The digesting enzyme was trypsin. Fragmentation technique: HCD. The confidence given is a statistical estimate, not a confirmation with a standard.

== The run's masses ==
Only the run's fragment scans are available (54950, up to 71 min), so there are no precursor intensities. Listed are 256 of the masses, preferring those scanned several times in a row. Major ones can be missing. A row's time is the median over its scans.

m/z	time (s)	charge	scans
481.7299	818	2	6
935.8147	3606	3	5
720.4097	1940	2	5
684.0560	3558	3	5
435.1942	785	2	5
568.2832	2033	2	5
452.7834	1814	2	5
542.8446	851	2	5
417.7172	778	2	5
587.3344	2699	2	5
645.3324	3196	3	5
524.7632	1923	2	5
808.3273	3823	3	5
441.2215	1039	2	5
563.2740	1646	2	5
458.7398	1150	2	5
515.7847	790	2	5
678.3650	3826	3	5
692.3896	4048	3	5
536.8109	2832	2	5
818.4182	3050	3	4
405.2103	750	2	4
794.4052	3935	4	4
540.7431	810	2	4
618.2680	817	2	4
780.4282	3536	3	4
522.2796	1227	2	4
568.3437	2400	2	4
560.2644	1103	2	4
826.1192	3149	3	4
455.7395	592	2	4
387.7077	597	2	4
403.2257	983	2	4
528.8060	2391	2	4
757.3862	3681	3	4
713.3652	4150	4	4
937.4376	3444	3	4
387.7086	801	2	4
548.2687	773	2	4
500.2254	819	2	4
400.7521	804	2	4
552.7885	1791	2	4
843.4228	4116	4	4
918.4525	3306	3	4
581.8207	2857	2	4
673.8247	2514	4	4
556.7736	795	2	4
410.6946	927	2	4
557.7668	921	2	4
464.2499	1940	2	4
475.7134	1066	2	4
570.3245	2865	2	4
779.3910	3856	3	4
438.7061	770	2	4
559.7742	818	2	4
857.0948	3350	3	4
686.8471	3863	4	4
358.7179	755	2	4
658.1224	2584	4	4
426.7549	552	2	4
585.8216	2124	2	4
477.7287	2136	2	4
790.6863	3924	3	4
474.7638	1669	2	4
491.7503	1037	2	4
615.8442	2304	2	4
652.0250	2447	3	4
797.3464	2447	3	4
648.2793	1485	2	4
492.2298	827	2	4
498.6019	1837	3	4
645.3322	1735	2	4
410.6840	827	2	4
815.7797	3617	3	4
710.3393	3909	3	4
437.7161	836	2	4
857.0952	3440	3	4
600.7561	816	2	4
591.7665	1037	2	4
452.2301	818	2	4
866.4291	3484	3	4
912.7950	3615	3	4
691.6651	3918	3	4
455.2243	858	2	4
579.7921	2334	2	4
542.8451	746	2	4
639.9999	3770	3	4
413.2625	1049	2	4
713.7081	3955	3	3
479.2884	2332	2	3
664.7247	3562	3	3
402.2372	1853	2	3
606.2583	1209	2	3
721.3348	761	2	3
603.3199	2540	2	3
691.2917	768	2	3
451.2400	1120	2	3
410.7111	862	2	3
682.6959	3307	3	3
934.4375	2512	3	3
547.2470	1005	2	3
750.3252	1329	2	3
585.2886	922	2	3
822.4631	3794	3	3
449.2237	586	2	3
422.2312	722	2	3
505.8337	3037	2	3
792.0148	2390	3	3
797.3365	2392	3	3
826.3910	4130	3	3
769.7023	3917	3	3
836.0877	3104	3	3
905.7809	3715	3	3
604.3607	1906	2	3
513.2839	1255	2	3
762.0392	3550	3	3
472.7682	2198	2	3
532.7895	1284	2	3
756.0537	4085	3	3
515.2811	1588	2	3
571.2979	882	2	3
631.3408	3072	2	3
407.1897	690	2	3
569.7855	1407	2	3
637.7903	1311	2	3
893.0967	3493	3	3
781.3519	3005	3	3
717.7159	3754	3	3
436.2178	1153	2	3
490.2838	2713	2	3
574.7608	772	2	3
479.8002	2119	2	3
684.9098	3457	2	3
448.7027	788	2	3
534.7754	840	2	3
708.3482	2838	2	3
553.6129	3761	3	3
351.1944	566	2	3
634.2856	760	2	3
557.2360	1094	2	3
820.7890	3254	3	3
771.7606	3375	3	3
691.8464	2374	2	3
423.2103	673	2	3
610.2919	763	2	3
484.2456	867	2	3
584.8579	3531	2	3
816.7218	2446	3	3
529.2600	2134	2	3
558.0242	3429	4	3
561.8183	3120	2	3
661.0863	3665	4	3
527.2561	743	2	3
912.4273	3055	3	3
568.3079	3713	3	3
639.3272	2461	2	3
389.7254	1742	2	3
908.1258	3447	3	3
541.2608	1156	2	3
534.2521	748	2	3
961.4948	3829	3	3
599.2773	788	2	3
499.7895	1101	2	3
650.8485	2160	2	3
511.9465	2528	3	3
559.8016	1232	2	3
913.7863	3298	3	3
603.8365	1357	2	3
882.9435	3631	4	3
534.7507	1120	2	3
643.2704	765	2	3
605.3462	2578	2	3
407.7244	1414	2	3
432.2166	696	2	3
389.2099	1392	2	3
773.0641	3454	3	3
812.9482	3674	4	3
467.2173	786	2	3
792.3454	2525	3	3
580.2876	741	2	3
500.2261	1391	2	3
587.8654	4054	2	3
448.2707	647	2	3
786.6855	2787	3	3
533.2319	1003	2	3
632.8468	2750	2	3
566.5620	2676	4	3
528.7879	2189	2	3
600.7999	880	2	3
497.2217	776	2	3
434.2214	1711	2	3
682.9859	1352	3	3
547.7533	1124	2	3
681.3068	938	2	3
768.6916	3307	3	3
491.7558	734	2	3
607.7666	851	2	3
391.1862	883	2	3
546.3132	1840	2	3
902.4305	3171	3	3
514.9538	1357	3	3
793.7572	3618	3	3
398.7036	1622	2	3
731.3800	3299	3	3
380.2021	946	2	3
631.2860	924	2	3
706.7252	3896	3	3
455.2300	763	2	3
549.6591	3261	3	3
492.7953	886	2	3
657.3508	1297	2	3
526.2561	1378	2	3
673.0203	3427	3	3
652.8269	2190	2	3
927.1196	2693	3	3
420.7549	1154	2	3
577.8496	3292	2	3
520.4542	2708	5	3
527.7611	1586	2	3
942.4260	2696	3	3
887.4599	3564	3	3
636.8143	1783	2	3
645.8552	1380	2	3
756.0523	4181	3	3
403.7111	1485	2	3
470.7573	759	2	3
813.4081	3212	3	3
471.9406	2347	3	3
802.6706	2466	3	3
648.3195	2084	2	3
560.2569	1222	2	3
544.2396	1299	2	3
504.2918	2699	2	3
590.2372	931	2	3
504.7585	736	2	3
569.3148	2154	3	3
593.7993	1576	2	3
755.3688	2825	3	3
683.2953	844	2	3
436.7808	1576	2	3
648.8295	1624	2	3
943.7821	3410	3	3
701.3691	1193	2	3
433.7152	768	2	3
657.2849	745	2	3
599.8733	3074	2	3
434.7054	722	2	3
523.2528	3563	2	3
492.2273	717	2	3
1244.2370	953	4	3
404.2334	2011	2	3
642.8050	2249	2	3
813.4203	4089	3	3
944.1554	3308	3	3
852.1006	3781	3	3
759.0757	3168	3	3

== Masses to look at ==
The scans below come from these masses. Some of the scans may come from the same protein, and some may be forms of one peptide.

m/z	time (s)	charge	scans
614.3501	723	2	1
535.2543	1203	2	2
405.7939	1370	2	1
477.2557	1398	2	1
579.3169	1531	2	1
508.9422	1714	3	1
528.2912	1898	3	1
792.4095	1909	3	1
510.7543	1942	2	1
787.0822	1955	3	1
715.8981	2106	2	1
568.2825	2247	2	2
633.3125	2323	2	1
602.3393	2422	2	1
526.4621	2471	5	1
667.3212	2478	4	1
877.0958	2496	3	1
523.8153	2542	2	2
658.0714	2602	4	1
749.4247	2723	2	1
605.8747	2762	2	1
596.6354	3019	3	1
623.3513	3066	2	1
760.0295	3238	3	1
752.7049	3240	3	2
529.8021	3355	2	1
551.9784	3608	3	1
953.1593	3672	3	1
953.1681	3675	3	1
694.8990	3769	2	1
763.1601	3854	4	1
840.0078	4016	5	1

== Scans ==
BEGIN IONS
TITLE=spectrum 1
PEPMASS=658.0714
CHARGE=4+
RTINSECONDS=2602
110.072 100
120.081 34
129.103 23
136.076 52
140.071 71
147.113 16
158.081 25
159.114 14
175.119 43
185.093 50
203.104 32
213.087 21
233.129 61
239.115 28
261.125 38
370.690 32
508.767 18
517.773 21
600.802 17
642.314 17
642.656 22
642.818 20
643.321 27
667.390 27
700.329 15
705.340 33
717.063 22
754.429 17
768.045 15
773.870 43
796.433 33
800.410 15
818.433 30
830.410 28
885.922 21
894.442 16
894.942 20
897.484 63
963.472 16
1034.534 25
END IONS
Interpreted peaks:
mz,ion
175.119,y1
667.390,y5
796.433,y6
897.484,y7
1034.534,y8
517.773,y8(2+)
642.818,y10(2+)
700.329,y11(2+)
773.870,y12(2+)
830.410,y13(2+)
894.442,y14(2+)
642.314,y15(3+)
768.045,y18(3+)
800.410,y19(3+)
705.340,b6
508.767,y8-H2O(2+)
885.922,y14-NH3(2+)
213.087,b2-H2O
203.104,a2
233.129,internal PY-CO
239.115,internal TH
261.125,internal PY
110.072,imm(H)
120.081,imm(F)
136.076,imm(Y)
643.321,y10(2+) M+1
894.942,y14(2+) M+1
Top candidate: ETPYLTHQIFN(+0.98)SYHTEHELLR
Confidence in the match: 0.98

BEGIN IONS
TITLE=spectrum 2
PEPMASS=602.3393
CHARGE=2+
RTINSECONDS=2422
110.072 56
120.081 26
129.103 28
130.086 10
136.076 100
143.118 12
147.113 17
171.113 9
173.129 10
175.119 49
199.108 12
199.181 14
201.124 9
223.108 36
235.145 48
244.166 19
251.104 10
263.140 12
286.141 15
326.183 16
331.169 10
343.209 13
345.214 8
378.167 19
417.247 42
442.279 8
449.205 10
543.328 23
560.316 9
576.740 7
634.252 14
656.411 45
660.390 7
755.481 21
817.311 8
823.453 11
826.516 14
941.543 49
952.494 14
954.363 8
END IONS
Interpreted peaks:
mz,ion
175.119,y1
343.209,y3
442.279,y4
543.328,y5
656.411,y6
755.481,y7
826.516,y8
941.543,y9
263.140,b2
378.167,b3
449.205,b4
326.183,y3-NH3
235.145,a2
143.118,internal AV-CO
171.113,internal AV
173.129,internal TV-CO
201.124,internal TV
286.141,internal VDA
136.076,imm(Y)
Top candidate: YVDAVLTVPAR
Confidence in the match: 0.99

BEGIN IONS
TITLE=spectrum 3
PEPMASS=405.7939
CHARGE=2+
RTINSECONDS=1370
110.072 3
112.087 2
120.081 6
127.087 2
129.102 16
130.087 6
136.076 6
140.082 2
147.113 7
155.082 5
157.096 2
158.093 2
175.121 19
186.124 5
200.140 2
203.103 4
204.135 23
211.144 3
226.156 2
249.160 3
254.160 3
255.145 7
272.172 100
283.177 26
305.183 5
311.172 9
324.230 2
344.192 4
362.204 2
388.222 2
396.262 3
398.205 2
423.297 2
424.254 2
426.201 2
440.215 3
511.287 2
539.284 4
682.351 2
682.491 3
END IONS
Interpreted peaks:
mz,ion
147.113,y1
211.144,b2
324.230,b3
423.297,b4
129.102,y1-H2O
130.087,y1-NH3
Top candidate: PIIVKLK
Confidence in the match: 0.50
Lower-ranked matches: KPLIVLK 0.05
Another sequence also explains some of the peaks.

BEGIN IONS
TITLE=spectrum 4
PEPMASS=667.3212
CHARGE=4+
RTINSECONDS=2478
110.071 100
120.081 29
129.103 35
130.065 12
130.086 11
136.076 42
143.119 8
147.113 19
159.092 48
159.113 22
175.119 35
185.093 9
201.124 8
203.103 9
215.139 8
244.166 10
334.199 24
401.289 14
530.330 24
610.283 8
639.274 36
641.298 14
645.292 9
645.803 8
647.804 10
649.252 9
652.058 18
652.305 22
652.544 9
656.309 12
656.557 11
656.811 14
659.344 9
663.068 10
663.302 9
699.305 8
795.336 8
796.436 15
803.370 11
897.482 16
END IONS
Interpreted peaks:
mz,ion
175.119,y1
401.289,y3
530.330,y4
334.199,y5(2+)
796.436,y6
897.482,y7
663.068,parent-NH3(4+)
215.139,internal LT
110.071,imm(H)
120.081,imm(F)
136.076,imm(Y)
Top candidate: ETPYLTHQIFNSYHTEHELLR + a potassium ion in place of a proton (+37.956 Da) (site open)
Confidence in the match: 0.40

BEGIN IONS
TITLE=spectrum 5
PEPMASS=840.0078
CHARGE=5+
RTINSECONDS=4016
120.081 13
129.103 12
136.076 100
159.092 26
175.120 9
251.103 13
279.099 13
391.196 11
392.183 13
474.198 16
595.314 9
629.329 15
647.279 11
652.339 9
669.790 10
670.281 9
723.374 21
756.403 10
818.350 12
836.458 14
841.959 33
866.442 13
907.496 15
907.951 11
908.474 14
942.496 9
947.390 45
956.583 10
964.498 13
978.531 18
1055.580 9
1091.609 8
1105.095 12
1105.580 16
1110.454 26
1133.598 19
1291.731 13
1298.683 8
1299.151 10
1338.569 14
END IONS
Interpreted peaks:
mz,ion
652.339,y5
723.374,y6
836.458,y7
907.496,y8
978.531,y9
1091.609,y10
907.951,y17(2+)
964.498,y18(2+)
1105.095,y21(2+)
1133.598,y22(2+)
647.279,b5
818.350,b7
947.390,b8
474.198,b8(2+)
1110.454,b9
1338.569,b11
669.790,b11(2+)
129.103,y1-H2O
251.103,internal DY-CO
279.099,internal DY
392.183,internal YID
136.076,imm(Y)
159.092,imm(W)
Top candidate: M(+15.99)RDIDGNEYIDYVGSWGPAIIGHADDEVLAALAETM(+15.99)KK
Confidence in the match: 0.90

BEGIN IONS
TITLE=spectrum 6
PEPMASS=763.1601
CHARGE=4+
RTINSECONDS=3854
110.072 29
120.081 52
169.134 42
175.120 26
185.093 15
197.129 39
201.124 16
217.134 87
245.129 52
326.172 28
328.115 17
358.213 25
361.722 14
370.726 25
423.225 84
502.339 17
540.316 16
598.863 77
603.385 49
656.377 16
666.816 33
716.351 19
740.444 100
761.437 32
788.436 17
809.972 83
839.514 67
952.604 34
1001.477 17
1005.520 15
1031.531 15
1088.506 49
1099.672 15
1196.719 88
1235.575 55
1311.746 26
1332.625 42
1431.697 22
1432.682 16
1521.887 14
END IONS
Interpreted peaks:
mz,ion
175.120,y1
502.339,y4
603.385,y5
740.444,y6
370.726,y6(2+)
839.514,y7
952.604,y8
1099.672,y9
1196.719,y10
598.863,y10(2+)
1311.746,y11
656.377,y11(2+)
1521.887,y13
809.972,y14(2+)
540.316,y14(3+)
197.129,b2
1431.697,b13
716.351,b13(2+)
361.722,y6-H2O(2+)
169.134,a2
185.093,internal SP
217.134,internal PF-CO
245.129,internal PF
326.172,internal PLD
328.115,internal PDD
358.213,internal PFL
423.225,internal DPPL
110.072,imm(H)
120.081,imm(F)
Top candidate: VPFSSFRPVSPDDPPLDPFLVHTLTIR
Confidence in the match: 0.90

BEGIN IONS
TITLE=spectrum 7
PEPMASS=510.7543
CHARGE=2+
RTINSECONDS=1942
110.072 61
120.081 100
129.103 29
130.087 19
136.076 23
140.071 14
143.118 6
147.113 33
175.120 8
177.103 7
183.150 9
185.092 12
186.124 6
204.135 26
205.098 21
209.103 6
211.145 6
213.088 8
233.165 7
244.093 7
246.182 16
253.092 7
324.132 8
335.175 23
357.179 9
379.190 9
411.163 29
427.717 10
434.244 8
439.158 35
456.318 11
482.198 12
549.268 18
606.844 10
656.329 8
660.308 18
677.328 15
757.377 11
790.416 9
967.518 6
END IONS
Interpreted peaks:
mz,ion
147.113,y1
204.135,y2
335.175,y3
434.244,y4
549.268,y5
677.328,y6
790.416,y7
129.103,y1-H2O
130.087,y1-NH3
186.124,y2-H2O
660.308,y6-NH3
213.088,b2-H2O
357.179,internal LQD
Top candidate: ETLQDVMGK
Confidence in the match: 0.99

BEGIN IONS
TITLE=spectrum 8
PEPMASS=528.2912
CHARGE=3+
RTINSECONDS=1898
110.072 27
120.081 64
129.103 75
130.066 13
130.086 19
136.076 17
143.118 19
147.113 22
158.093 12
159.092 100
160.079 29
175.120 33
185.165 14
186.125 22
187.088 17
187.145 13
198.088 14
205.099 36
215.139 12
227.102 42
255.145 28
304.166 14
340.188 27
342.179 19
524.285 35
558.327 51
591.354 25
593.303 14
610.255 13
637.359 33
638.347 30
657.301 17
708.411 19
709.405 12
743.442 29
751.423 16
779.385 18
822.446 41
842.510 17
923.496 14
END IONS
Interpreted peaks:
mz,ion
147.113,y1
558.327,y6
743.442,y8
842.510,y9
591.354,y12(2+)
129.103,y1-H2O
130.086,y1-NH3
198.088,b2-H2O
340.188,internal PEL
159.092,imm(W)
Top candidate: QSWPELVGKPAATAK
Confidence in the match: 0.90

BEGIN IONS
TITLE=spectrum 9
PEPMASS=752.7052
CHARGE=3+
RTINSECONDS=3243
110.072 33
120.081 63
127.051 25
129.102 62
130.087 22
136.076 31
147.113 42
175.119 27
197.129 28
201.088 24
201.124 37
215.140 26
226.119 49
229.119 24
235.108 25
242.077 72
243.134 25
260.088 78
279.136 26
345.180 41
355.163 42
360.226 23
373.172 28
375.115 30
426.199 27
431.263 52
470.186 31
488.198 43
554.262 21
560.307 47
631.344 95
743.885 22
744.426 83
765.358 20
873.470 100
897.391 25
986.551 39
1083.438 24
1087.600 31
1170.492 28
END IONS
Interpreted peaks:
mz,ion
147.113,y1
360.226,y3
431.263,y4
560.307,y5
631.344,y6
744.426,y7
873.470,y8
986.551,y9
1087.600,y10
260.088,b3
373.172,b4
488.198,b5
129.102,y1-H2O
130.087,y1-NH3
127.051,b2-H2O
242.077,b3-H2O
355.163,b4-H2O
470.186,b5-H2O
345.180,a4
197.129,internal TL-H2O
201.088,internal EA
201.124,internal DI-CO
215.140,internal TL
226.119,internal PQ
229.119,internal DI
243.134,internal LE
426.199,internal PQEA
554.262,internal PQEAQ
Top candidate: GSDIDPQEAQQTLELAEANVK
Confidence in the match: 0.99

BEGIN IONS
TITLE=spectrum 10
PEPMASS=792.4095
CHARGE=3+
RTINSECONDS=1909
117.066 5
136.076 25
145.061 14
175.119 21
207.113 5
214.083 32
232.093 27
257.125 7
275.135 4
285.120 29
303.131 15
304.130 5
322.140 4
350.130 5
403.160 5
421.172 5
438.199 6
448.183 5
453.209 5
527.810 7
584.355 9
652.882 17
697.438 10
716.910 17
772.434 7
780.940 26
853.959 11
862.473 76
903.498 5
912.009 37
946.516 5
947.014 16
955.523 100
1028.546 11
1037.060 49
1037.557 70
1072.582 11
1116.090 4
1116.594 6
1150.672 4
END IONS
Interpreted peaks:
mz,ion
175.119,y1
527.810,y9(2+)
584.355,y10(2+)
652.882,y11(2+)
716.910,y12(2+)
780.940,y13(2+)
862.473,y14(2+)
912.009,y15(2+)
955.523,y16(2+)
1037.060,y17(2+)
1072.582,y18(2+)
1116.090,y19(2+)
145.061,b2
232.093,b3
303.131,b4
1150.672,y10-NH3
772.434,y13-NH3(2+)
853.959,y14-NH3(2+)
903.498,y15-NH3(2+)
946.516,y16-H2O(2+)
947.014,y16-NH3(2+)
1028.546,y17-NH3(2+)
214.083,b3-H2O
285.120,b4-H2O
448.183,b5-H2O
117.066,a2
275.135,a4
257.125,internal QQ
304.130,internal SAY-H2O
322.140,internal SAY
136.076,imm(Y)
1037.557,y17(2+) M+1
1116.594,y19(2+) M+1
Top candidate: SGSAYSVYQQHLANRP(+15.99)VNVLR
Confidence in the match: 0.30

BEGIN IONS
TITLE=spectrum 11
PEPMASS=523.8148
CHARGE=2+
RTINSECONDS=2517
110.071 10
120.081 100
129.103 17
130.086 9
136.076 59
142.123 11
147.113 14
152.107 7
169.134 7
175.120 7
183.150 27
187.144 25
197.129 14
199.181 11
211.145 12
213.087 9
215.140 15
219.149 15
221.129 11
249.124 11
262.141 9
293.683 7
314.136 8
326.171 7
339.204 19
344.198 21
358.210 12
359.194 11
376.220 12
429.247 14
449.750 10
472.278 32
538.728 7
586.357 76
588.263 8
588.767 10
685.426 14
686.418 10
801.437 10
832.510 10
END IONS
Interpreted peaks:
mz,ion
147.113,y1
376.220,y3
586.357,y5
293.683,y5(2+)
685.426,y6
215.140,b2
129.103,y1-H2O
130.086,y1-NH3
358.210,y3-H2O
359.194,y3-NH3
472.278,y4-NH3
197.129,b2-H2O
344.198,b3-H2O
187.144,a2
183.150,internal PI-CO
211.145,internal PI
221.129,internal TF-CO
249.124,internal TF
339.204,internal PIQ
120.081,imm(F)
Top candidate: LTFVPIQTK
Confidence in the match: 0.99

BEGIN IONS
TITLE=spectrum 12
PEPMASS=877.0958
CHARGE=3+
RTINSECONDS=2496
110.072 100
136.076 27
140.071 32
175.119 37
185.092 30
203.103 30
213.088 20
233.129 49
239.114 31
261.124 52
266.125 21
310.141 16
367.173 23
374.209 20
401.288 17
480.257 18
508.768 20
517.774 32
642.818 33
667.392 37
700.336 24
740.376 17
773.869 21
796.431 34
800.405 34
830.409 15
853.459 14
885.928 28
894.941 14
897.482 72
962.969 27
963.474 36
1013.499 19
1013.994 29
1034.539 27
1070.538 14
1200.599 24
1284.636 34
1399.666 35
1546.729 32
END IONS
Same neutral mass as scan 1, at another charge, but 2 min earlier. The peaks in common include that scan's y6, y7, y8, y8(2+), y10(2+), y11(2+), y12(2+) and y13(2+).
Interpreted peaks:
mz,ion
175.119,y1
401.288,y3
667.392,y5
796.431,y6
897.482,y7
1034.539,y8
517.774,y8(2+)
1284.636,y10
642.818,y10(2+)
1399.666,y11
700.336,y11(2+)
1546.729,y12
773.869,y12(2+)
830.409,y13(2+)
962.969,y15(2+)
1013.499,y16(2+)
508.768,y8-H2O(2+)
885.928,y14-NH3(2+)
213.088,b2-H2O
310.141,b3-H2O
203.103,a2
233.129,internal PY-CO
239.114,internal TH
261.124,internal PY
266.125,internal HQ
367.173,internal THQ
374.209,internal PYL
480.257,internal LTHQ
740.376,internal PYLTHQ
110.072,imm(H)
136.076,imm(Y)
963.474,y15(2+) M+1
1013.994,y16(2+) M+1
Top candidate: ETPYLTHQIFN(+0.98)SYHTEHELLR
Confidence in the match: 0.99

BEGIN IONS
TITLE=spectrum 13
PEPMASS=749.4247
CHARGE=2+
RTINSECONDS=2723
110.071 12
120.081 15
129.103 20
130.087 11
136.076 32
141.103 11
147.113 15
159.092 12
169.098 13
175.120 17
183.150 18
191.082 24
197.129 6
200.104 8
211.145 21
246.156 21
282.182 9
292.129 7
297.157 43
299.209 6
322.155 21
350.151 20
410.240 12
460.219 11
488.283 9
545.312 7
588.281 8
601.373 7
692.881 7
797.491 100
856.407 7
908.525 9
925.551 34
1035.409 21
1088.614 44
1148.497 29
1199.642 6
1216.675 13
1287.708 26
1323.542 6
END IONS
Interpreted peaks:
mz,ion
175.120,y1
246.156,y2
488.283,y4
601.373,y5
797.491,y7
925.551,y8
1088.614,y9
1216.675,y10
1287.708,y11
692.881,y12(2+)
211.145,b2
282.182,b3
410.240,b4
908.525,y8-NH3
1199.642,y10-NH3
183.150,a2
141.103,internal PA-CO
169.098,internal PA
197.129,internal PV
200.104,internal AQ
292.129,internal QY
297.157,internal PAQ
460.219,internal PAQY
588.281,internal PAQYQ
136.076,imm(Y)
Top candidate: LPAQYQPVILEAR
Confidence in the match: 0.99

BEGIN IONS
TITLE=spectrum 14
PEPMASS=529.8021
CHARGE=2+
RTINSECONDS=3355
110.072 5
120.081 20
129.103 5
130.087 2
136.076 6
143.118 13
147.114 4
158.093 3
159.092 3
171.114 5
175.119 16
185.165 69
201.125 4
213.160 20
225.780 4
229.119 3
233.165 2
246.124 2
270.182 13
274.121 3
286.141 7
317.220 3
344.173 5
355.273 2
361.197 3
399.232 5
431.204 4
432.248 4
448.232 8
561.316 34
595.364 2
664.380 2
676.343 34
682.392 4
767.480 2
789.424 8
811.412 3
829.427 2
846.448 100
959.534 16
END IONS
Interpreted peaks:
mz,ion
175.119,y1
361.197,y2
448.232,y3
561.316,y4
676.343,y5
789.424,y6
846.448,y7
959.534,y8
213.160,b2
270.182,b3
158.093,y1-NH3
344.173,y2-NH3
431.204,y3-NH3
829.427,y7-NH3
185.165,a2
143.118,internal LG-CO
171.114,internal LG
201.125,internal LS
229.119,internal ID
246.124,internal SW-CO
274.121,internal SW
286.141,internal GID
159.092,imm(W)
Top candidate: VLGIDLSWR
Confidence in the match: 0.99

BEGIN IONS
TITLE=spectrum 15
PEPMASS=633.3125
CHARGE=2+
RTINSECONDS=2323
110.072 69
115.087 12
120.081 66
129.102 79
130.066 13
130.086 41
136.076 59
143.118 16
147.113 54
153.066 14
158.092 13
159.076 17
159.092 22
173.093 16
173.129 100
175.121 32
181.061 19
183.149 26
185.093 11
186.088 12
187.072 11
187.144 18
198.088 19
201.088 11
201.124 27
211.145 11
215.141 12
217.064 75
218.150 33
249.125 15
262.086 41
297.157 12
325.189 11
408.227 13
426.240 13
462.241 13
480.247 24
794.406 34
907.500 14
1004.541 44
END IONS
Interpreted peaks:
mz,ion
147.113,y1
218.150,y2
480.247,y4
794.406,y7
1004.541,y9
262.086,b2
129.102,y1-H2O
130.086,y1-NH3
201.124,y2-NH3
462.241,y4-H2O
198.088,b2-CH4SO
408.227,b4-CH4SO
325.189,internal NPI
120.081,imm(F)
Top candidate: M(+15.99)NPINTVFDAK
Confidence in the match: 0.99
From: Uncharacterized protein (LOC542817, A0A1D5YF62)

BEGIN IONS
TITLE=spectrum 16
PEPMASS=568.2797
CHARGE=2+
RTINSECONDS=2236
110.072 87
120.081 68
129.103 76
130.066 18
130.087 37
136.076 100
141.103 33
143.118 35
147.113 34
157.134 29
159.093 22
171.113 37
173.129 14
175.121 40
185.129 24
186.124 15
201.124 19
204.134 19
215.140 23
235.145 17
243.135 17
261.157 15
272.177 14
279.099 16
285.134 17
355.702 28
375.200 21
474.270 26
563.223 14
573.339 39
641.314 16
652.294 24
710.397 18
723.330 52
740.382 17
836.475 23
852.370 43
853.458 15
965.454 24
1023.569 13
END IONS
Interpreted peaks:
mz,ion
147.113,y1
204.134,y2
261.157,y3
375.200,y4
474.270,y5
573.339,y6
710.397,y7
355.702,y7(2+)
279.099,b2
563.223,b4
129.103,y1-H2O
130.087,y1-NH3
186.124,y2-H2O
285.134,internal FH
110.072,imm(H)
120.081,imm(F)
136.076,imm(Y)
Top candidate: YDFHVVNGGK
Confidence in the match: 0.99

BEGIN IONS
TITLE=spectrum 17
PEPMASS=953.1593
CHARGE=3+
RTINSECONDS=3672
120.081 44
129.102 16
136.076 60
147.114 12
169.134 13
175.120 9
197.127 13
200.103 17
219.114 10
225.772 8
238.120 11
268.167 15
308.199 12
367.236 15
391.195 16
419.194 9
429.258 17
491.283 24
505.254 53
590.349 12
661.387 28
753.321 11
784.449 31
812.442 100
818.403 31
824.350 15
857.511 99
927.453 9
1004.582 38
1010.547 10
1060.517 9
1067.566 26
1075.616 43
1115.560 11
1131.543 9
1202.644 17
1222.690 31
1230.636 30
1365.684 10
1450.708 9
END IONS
Interpreted peaks:
mz,ion
147.114,y1
491.283,y5
590.349,y6
661.387,y7
857.511,y9
429.258,y9(2+)
1004.582,y10
1075.616,y11
1222.690,y12
505.254,b4
812.442,b7
1010.547,b9
1067.566,b10
1230.636,b11
1450.708,b13
818.403,b15(2+)
927.453,b17(2+)
129.102,y1-H2O
784.449,a7
169.134,internal PV-CO
197.127,internal PV
219.114,internal AF
268.167,internal PVA
308.199,internal PPL
367.236,internal PVAV
419.194,internal PTGY
120.081,imm(F)
136.076,imm(Y)
Top candidate: SRFNPPLPTGYYGNAFAFPVAVTTAAK
Confidence in the match: 0.99

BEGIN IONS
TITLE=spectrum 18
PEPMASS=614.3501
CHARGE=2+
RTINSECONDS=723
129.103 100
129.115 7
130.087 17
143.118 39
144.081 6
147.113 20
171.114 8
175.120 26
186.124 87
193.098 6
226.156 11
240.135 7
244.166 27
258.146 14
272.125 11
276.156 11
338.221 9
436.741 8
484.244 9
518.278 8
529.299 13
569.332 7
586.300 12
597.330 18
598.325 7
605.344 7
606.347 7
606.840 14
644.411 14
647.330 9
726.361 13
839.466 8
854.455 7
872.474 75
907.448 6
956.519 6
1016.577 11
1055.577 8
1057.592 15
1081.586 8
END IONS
Interpreted peaks:
mz,ion
147.113,y1
276.156,y2
518.278,y4
647.330,y5
872.474,y7
436.741,y7(2+)
1057.592,y9
529.299,y9(2+)
171.114,b2
839.466,b8
1081.586,b10
129.103,y1-H2O
130.087,y1-NH3
258.146,y2-H2O
854.455,y7-H2O
338.221,b4-H2O
143.118,a2
605.344,parent-H2O(2+)
484.244,internal PKEE
597.330,internal PKEEI
Top candidate: GIGKPKEEIEK
Confidence in the match: 0.99

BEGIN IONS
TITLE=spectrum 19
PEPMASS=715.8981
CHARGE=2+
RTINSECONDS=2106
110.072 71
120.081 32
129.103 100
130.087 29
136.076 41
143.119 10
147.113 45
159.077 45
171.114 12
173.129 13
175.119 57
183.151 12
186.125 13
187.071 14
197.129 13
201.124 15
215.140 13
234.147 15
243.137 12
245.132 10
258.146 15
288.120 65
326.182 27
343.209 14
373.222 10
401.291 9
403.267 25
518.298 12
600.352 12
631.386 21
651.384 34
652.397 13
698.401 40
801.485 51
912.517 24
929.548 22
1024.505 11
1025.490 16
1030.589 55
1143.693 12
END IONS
Interpreted peaks:
mz,ion
147.113,y1
403.267,y4
518.298,y5
631.386,y6
801.485,y8
929.548,y9
1030.589,y10
1143.693,y11
159.077,b2
288.120,b3
129.103,y1-H2O
130.087,y1-NH3
912.517,y9-NH3
Top candidate: TGELTQGILDAGKK
Confidence in the match: 0.99

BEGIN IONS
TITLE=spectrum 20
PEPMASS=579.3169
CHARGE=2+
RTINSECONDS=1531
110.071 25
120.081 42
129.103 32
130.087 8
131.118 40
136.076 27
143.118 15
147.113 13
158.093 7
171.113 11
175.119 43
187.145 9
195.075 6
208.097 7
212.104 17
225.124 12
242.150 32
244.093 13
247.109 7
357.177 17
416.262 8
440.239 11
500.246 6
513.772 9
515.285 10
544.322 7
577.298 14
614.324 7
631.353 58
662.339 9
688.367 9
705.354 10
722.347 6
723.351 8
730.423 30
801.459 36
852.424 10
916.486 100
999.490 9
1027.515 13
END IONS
Interpreted peaks:
mz,ion
175.119,y1
416.262,y4
544.322,y5
631.353,y6
730.423,y7
801.459,y8
916.486,y9
242.150,b2
357.177,b3
158.093,y1-NH3
1027.515,y10-NH3
513.772,y10-H2O(2+)
225.124,b2-NH3
143.118,internal AV-CO
171.113,internal AV
244.093,internal QD
Top candidate: LQDAVSQGLAR
Confidence in the match: 0.99

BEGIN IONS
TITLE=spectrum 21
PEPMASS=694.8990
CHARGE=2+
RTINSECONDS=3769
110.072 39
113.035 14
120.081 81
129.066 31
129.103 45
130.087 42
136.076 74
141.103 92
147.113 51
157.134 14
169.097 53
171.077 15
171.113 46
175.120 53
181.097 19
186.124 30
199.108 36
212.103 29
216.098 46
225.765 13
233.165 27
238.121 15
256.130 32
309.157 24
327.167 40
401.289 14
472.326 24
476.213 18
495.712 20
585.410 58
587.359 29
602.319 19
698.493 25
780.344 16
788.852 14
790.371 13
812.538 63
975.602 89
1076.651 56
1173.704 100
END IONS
Interpreted peaks:
mz,ion
175.120,y1
401.289,y3
472.326,y4
585.410,y5
698.493,y6
812.538,y7
975.602,y8
1076.651,y9
1173.704,y10
587.359,y10(2+)
216.098,b2
171.113,internal PT-CO
181.097,internal PT-H2O
199.108,internal PT
212.103,internal NP
476.213,internal NPTY
136.076,imm(Y)
Top candidate: TNPTYNILALLR
Confidence in the match: 0.99

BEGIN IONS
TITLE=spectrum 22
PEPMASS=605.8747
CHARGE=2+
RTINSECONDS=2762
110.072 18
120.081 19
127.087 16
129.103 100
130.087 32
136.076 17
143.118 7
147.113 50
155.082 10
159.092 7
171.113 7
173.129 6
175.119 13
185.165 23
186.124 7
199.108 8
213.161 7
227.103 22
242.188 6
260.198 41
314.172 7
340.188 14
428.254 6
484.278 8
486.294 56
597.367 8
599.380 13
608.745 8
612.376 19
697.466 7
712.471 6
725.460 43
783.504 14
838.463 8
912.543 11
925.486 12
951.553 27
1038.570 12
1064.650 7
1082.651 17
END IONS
Interpreted peaks:
mz,ion
147.113,y1
260.198,y2
486.294,y4
599.380,y5
712.471,y6
783.504,y7
912.543,y8
1082.651,y10
186.124,b2
428.254,b4
612.376,b6
725.460,b7
951.553,b9
1064.650,b10
129.103,y1-H2O
130.087,y1-NH3
242.188,y2-H2O
697.466,a7
597.367,parent-NH3(2+)
143.118,internal GL-CO
171.113,internal GL
199.108,internal PE-CO
227.103,internal PE
314.172,internal LEA
340.188,internal LPE
Top candidate: KGLEALLPELK
Confidence in the match: 0.99

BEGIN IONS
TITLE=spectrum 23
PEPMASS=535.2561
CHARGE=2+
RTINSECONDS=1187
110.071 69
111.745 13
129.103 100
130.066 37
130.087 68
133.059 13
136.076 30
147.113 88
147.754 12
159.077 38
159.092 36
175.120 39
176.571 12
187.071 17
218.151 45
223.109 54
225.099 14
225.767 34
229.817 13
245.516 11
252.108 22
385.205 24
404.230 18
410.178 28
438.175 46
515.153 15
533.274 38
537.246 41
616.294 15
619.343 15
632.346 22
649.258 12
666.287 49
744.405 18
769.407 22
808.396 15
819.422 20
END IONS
Interpreted peaks:
mz,ion
147.113,y1
218.151,y2
404.230,y3
533.274,y4
632.346,y5
769.407,y6
385.205,y6(2+)
187.071,b2
438.175,b4
537.246,b5
666.287,b6
129.103,y1-H2O
130.087,y1-NH3
649.258,b6-NH3
159.077,a2
410.178,a4
252.108,internal NH
110.071,imm(H)
159.092,imm(W)
Top candidate: DANHVEWAK
Confidence in the match: 0.99

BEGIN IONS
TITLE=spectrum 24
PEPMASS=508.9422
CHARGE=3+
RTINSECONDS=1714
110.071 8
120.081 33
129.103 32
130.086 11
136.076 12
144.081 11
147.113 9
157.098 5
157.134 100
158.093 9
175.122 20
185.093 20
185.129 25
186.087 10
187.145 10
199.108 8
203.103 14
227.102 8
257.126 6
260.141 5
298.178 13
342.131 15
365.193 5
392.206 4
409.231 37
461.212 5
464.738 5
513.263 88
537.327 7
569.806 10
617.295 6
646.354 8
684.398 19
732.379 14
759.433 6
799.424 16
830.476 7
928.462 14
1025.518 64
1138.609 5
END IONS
Interpreted peaks:
mz,ion
175.122,y1
409.231,y3
537.327,y4
684.398,y5
799.424,y6
928.462,y7
464.738,y7(2+)
1025.518,y8
513.263,y8(2+)
1138.609,y9
569.806,y9(2+)
185.129,b2
158.093,y1-NH3
392.206,y3-NH3
157.134,a2
185.093,internal TT-H2O
199.108,internal PE-CO
203.103,internal TT
227.102,internal PE
342.131,internal PED
617.295,internal PEDFK
110.071,imm(H)
120.081,imm(F)
Top candidate: AITTLPEDFKPHR
Confidence in the match: 0.99

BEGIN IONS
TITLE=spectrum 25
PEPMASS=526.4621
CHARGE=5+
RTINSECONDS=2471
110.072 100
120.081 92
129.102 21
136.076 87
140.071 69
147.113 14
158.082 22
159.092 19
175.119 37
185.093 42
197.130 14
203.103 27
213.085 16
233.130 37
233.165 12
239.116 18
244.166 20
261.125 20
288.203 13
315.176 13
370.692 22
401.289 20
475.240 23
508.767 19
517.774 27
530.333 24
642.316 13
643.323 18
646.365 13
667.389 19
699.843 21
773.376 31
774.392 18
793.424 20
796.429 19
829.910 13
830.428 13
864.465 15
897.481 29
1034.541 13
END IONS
Relative to scan 1, the neutral mass is about 0.98 Da lighter. Recurring here: scan 1's y1, y5, y6, y7, y8 and y8(2+). Shifted by that mass, divided by the ion's charge: that scan's y11(2+) to 699.843, y12(2+) to 773.376.
Interpreted peaks:
mz,ion
175.119,y1
288.203,y2
401.289,y3
530.333,y4
667.389,y5
796.429,y6
897.481,y7
1034.541,y8
517.774,y8(2+)
699.843,y11(2+)
773.376,y12(2+)
508.767,y8-H2O(2+)
213.085,b2-H2O
203.103,a2
233.130,internal PY-CO
239.116,internal TH
261.125,internal PY
110.072,imm(H)
120.081,imm(F)
136.076,imm(Y)
Top candidate: ETPYLTHQIFNSYHTEHELLR
Confidence in the match: 0.99

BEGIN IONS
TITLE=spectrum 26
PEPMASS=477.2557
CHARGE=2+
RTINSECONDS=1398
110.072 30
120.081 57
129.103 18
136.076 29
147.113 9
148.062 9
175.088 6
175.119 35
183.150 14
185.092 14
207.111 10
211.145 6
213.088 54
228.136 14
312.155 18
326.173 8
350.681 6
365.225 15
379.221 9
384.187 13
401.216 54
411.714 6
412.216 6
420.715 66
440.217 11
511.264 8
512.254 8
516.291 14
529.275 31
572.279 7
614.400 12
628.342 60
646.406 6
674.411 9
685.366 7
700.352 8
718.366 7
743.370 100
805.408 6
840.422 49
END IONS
Interpreted peaks:
mz,ion
175.119,y1
401.216,y3
529.275,y4
628.342,y5
743.370,y6
840.422,y7
420.715,y7(2+)
211.145,b2
326.173,b3
384.187,y3-NH3
511.264,y4-H2O
411.714,y7-H2O(2+)
183.150,a2
185.092,internal PD-CO
213.088,internal PD
228.136,internal VQ
312.155,internal PDV
440.217,internal PDVQ
412.216,y7-H2O(2+) M+1
Top candidate: LPDVQPER
Confidence in the match: 0.99

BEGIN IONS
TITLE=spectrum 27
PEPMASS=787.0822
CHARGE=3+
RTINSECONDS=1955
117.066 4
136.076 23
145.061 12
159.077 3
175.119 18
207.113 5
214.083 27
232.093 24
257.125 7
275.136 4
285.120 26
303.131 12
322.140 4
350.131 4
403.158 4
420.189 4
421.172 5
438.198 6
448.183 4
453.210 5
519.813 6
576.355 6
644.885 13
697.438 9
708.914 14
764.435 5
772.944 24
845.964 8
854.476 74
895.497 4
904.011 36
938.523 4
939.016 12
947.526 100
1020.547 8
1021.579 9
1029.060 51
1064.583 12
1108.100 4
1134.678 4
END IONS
Interpreted peaks:
mz,ion
175.119,y1
697.438,y6
519.813,y9(2+)
576.355,y10(2+)
644.885,y11(2+)
708.914,y12(2+)
772.944,y13(2+)
854.476,y14(2+)
904.011,y15(2+)
947.526,y16(2+)
1029.060,y17(2+)
1064.583,y18(2+)
1108.100,y19(2+)
145.061,b2
232.093,b3
303.131,b4
1134.678,y10-NH3
764.435,y13-NH3(2+)
845.964,y14-NH3(2+)
895.497,y15-NH3(2+)
938.523,y16-H2O(2+)
939.016,y16-NH3(2+)
1020.547,y17-NH3(2+)
214.083,b3-H2O
285.120,b4-H2O
448.183,b5-H2O
117.066,a2
275.136,a4
159.077,internal SA
257.125,internal QQ
322.140,internal SAY
420.189,internal YQQ
136.076,imm(Y)
Top candidate: SGSAYSVYQQHLANRPVNVLR
Confidence in the match: 0.99

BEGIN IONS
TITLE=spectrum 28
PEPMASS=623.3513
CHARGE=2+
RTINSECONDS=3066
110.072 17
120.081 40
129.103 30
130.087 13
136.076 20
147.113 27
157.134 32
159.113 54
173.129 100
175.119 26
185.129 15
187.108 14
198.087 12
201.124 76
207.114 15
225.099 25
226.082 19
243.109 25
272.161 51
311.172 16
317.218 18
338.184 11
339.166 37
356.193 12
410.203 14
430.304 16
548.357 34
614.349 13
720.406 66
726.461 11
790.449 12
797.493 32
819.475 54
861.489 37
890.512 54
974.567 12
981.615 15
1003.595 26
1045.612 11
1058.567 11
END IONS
Interpreted peaks:
mz,ion
175.119,y1
548.357,y4
720.406,y6
819.475,y7
890.512,y8
1003.595,y9
243.109,b2
356.193,b3
225.099,b2-H2O
226.082,b2-NH3
338.184,b3-H2O
339.166,b3-NH3
410.203,b4-NH3
614.349,parent-H2O(2+)
157.134,internal LA-CO
185.129,internal LA
120.081,imm(F)
Top candidate: QNLAVGDIFIR
Confidence in the match: 0.99

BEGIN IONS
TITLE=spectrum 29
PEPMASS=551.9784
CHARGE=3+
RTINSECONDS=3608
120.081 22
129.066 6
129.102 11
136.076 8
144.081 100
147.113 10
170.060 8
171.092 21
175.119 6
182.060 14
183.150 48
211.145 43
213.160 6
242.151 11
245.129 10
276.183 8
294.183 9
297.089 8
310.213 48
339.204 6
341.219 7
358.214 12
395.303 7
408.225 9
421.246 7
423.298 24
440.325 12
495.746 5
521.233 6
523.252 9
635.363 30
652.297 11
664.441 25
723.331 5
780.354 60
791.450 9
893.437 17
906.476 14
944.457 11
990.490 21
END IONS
Interpreted peaks:
mz,ion
147.113,y1
294.183,y2
408.225,y3
523.252,y4
652.297,y5
723.331,y6
780.354,y7
893.437,y8
990.490,y9
495.746,y9(2+)
211.145,b2
310.213,b3
423.298,b4
664.441,b6
129.102,y1-H2O
183.150,a2
395.303,a4
129.066,internal GA
213.160,internal LV
242.151,internal IQ
339.204,internal QIP
341.219,internal VIQ
120.081,imm(F)
Top candidate: PLVIQIPIGAEDNFK
Confidence in the match: 0.99

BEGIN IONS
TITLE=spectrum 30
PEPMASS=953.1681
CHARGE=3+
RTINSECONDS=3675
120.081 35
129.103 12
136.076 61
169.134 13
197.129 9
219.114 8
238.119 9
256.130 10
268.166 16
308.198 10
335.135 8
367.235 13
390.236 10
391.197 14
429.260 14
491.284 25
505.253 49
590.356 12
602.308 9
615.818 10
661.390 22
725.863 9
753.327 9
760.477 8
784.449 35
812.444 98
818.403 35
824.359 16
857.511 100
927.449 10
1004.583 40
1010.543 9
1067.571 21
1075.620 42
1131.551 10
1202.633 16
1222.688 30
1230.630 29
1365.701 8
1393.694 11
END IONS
Same precursor as scan 17 and at about the same time. The peaks in common include scan 17's y5, y6, y7, y9, y9(2+), y10, y11 and y12.
Interpreted peaks:
mz,ion
390.236,y4
491.284,y5
590.356,y6
661.390,y7
857.511,y9
429.260,y9(2+)
1004.583,y10
1075.620,y11
1222.688,y12
505.253,b4
602.308,b5
812.444,b7
1010.543,b9
1067.571,b10
1230.630,b11
615.818,b11(2+)
1393.694,b12
725.863,b13(2+)
818.403,b15(2+)
927.449,b17(2+)
129.103,y1-H2O
784.449,a7
1202.633,a11
1365.701,a12
169.134,internal PV-CO
197.129,internal PV
219.114,internal AF
238.119,internal PTG-H2O
256.130,internal PTG
268.166,internal PVA
308.198,internal PPL
335.135,internal YGN
367.235,internal PVAV
120.081,imm(F)
136.076,imm(Y)
Top candidate: SRFNPPLPTGYYGNAFAFPVAVTTAAK
Confidence in the match: 0.90

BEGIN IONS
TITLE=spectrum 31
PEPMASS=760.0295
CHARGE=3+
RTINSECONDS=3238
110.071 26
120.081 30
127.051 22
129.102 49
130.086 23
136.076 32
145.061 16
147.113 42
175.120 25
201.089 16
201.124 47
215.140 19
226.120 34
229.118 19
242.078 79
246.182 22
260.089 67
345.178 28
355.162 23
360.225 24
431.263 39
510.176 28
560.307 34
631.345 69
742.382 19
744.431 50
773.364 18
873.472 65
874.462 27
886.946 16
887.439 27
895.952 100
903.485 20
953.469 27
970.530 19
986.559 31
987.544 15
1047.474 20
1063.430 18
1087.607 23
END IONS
Against scan 9, the neutral mass is about 21.97 Da heavier. Recurring here: that scan's y3, y4, y5, y6, y7, y8, y9 and y10.
Interpreted peaks:
mz,ion
147.113,y1
246.182,y2
360.225,y3
431.263,y4
560.307,y5
631.345,y6
744.431,y7
873.472,y8
986.559,y9
1087.607,y10
895.952,y16(2+)
953.469,y17(2+)
145.061,b2
260.089,b3
1063.430,b10
129.102,y1-H2O
130.086,y1-NH3
886.946,y16-H2O(2+)
887.439,y16-NH3(2+)
127.051,b2-H2O
242.078,b3-H2O
355.162,b4-H2O
201.089,internal AE
201.124,internal DI-CO
215.140,internal TL
226.120,internal PQ
229.118,internal DI
Top candidate: GSDIDPQEAQQTLELAEANVK plus a sodium ion in place of a proton (+21.982 Da), site not determined
Confidence in the match: 0.90

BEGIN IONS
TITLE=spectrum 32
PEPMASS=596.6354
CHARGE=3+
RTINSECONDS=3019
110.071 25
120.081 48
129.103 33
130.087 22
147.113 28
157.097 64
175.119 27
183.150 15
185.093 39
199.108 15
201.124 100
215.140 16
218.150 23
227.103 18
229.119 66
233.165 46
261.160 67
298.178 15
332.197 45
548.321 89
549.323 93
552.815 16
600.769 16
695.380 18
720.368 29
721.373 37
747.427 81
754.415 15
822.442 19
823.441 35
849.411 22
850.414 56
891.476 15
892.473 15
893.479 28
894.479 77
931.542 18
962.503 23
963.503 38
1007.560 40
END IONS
Interpreted peaks:
mz,ion
147.113,y1
218.150,y2
754.415,y6
891.476,y7
962.503,y8
157.097,b2
130.087,y1-NH3
201.124,y2-NH3
129.103,a2
110.071,imm(H)
120.081,imm(F)
892.473,y7 M+1
Top candidate: VGTPEENVAHFFEIAK
Confidence in the match: 0.90

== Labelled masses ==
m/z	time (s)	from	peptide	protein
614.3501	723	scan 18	GIGKPKEEIEK	-
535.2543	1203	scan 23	DANHVEWAK	-
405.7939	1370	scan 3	PIIVKLK (uncertain)	-
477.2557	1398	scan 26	LPDVQPER	-
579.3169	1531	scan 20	LQDAVSQGLAR	-
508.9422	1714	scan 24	AITTLPEDFKPHR	-
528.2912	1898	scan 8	QSWPELVGKPAATAK	-
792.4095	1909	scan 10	SGSAYSVYQQHLANRP(+15.99)VNVLR (only a guess)	-
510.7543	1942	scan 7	ETLQDVMGK	-
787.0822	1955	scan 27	SGSAYSVYQQHLANRPVNVLR	-
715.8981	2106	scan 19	TGELTQGILDAGKK	-
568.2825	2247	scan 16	YDFHVVNGGK	-
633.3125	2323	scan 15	M(+15.99)NPINTVFDAK	Uncharacterized protein (A0A1D5YF62)
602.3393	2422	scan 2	YVDAVLTVPAR	-
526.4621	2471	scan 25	ETPYLTHQIFNSYHTEHELLR	-
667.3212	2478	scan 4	ETPYLTHQIFNSYHTEHELLR with a potassium ion in place of a proton (+37.956 Da) (unlocalised) (only a guess)	-
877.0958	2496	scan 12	ETPYLTHQIFN(+0.98)SYHTEHELLR	-
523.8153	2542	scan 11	LTFVPIQTK	-
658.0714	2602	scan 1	ETPYLTHQIFN(+0.98)SYHTEHELLR	-
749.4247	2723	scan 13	LPAQYQPVILEAR	-
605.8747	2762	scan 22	KGLEALLPELK	-
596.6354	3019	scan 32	VGTPEENVAHFFEIAK	-
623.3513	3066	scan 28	QNLAVGDIFIR	-
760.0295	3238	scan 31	GSDIDPQEAQQTLELAEANVK + a sodium ion in place of a proton (+21.982 Da) (site open)	-
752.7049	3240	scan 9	GSDIDPQEAQQTLELAEANVK	-
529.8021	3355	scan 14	VLGIDLSWR	-
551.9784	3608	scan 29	PLVIQIPIGAEDNFK	-
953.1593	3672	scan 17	SRFNPPLPTGYYGNAFAFPVAVTTAAK	-
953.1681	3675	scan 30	SRFNPPLPTGYYGNAFAFPVAVTTAAK	-
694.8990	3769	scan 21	TNPTYNILALLR	-
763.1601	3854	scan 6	VPFSSFRPVSPDDPPLDPFLVHTLTIR	-
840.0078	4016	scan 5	M(+15.99)RDIDGNEYIDYVGSWGPAIIGHADDEVLAALAETM(+15.99)KK	-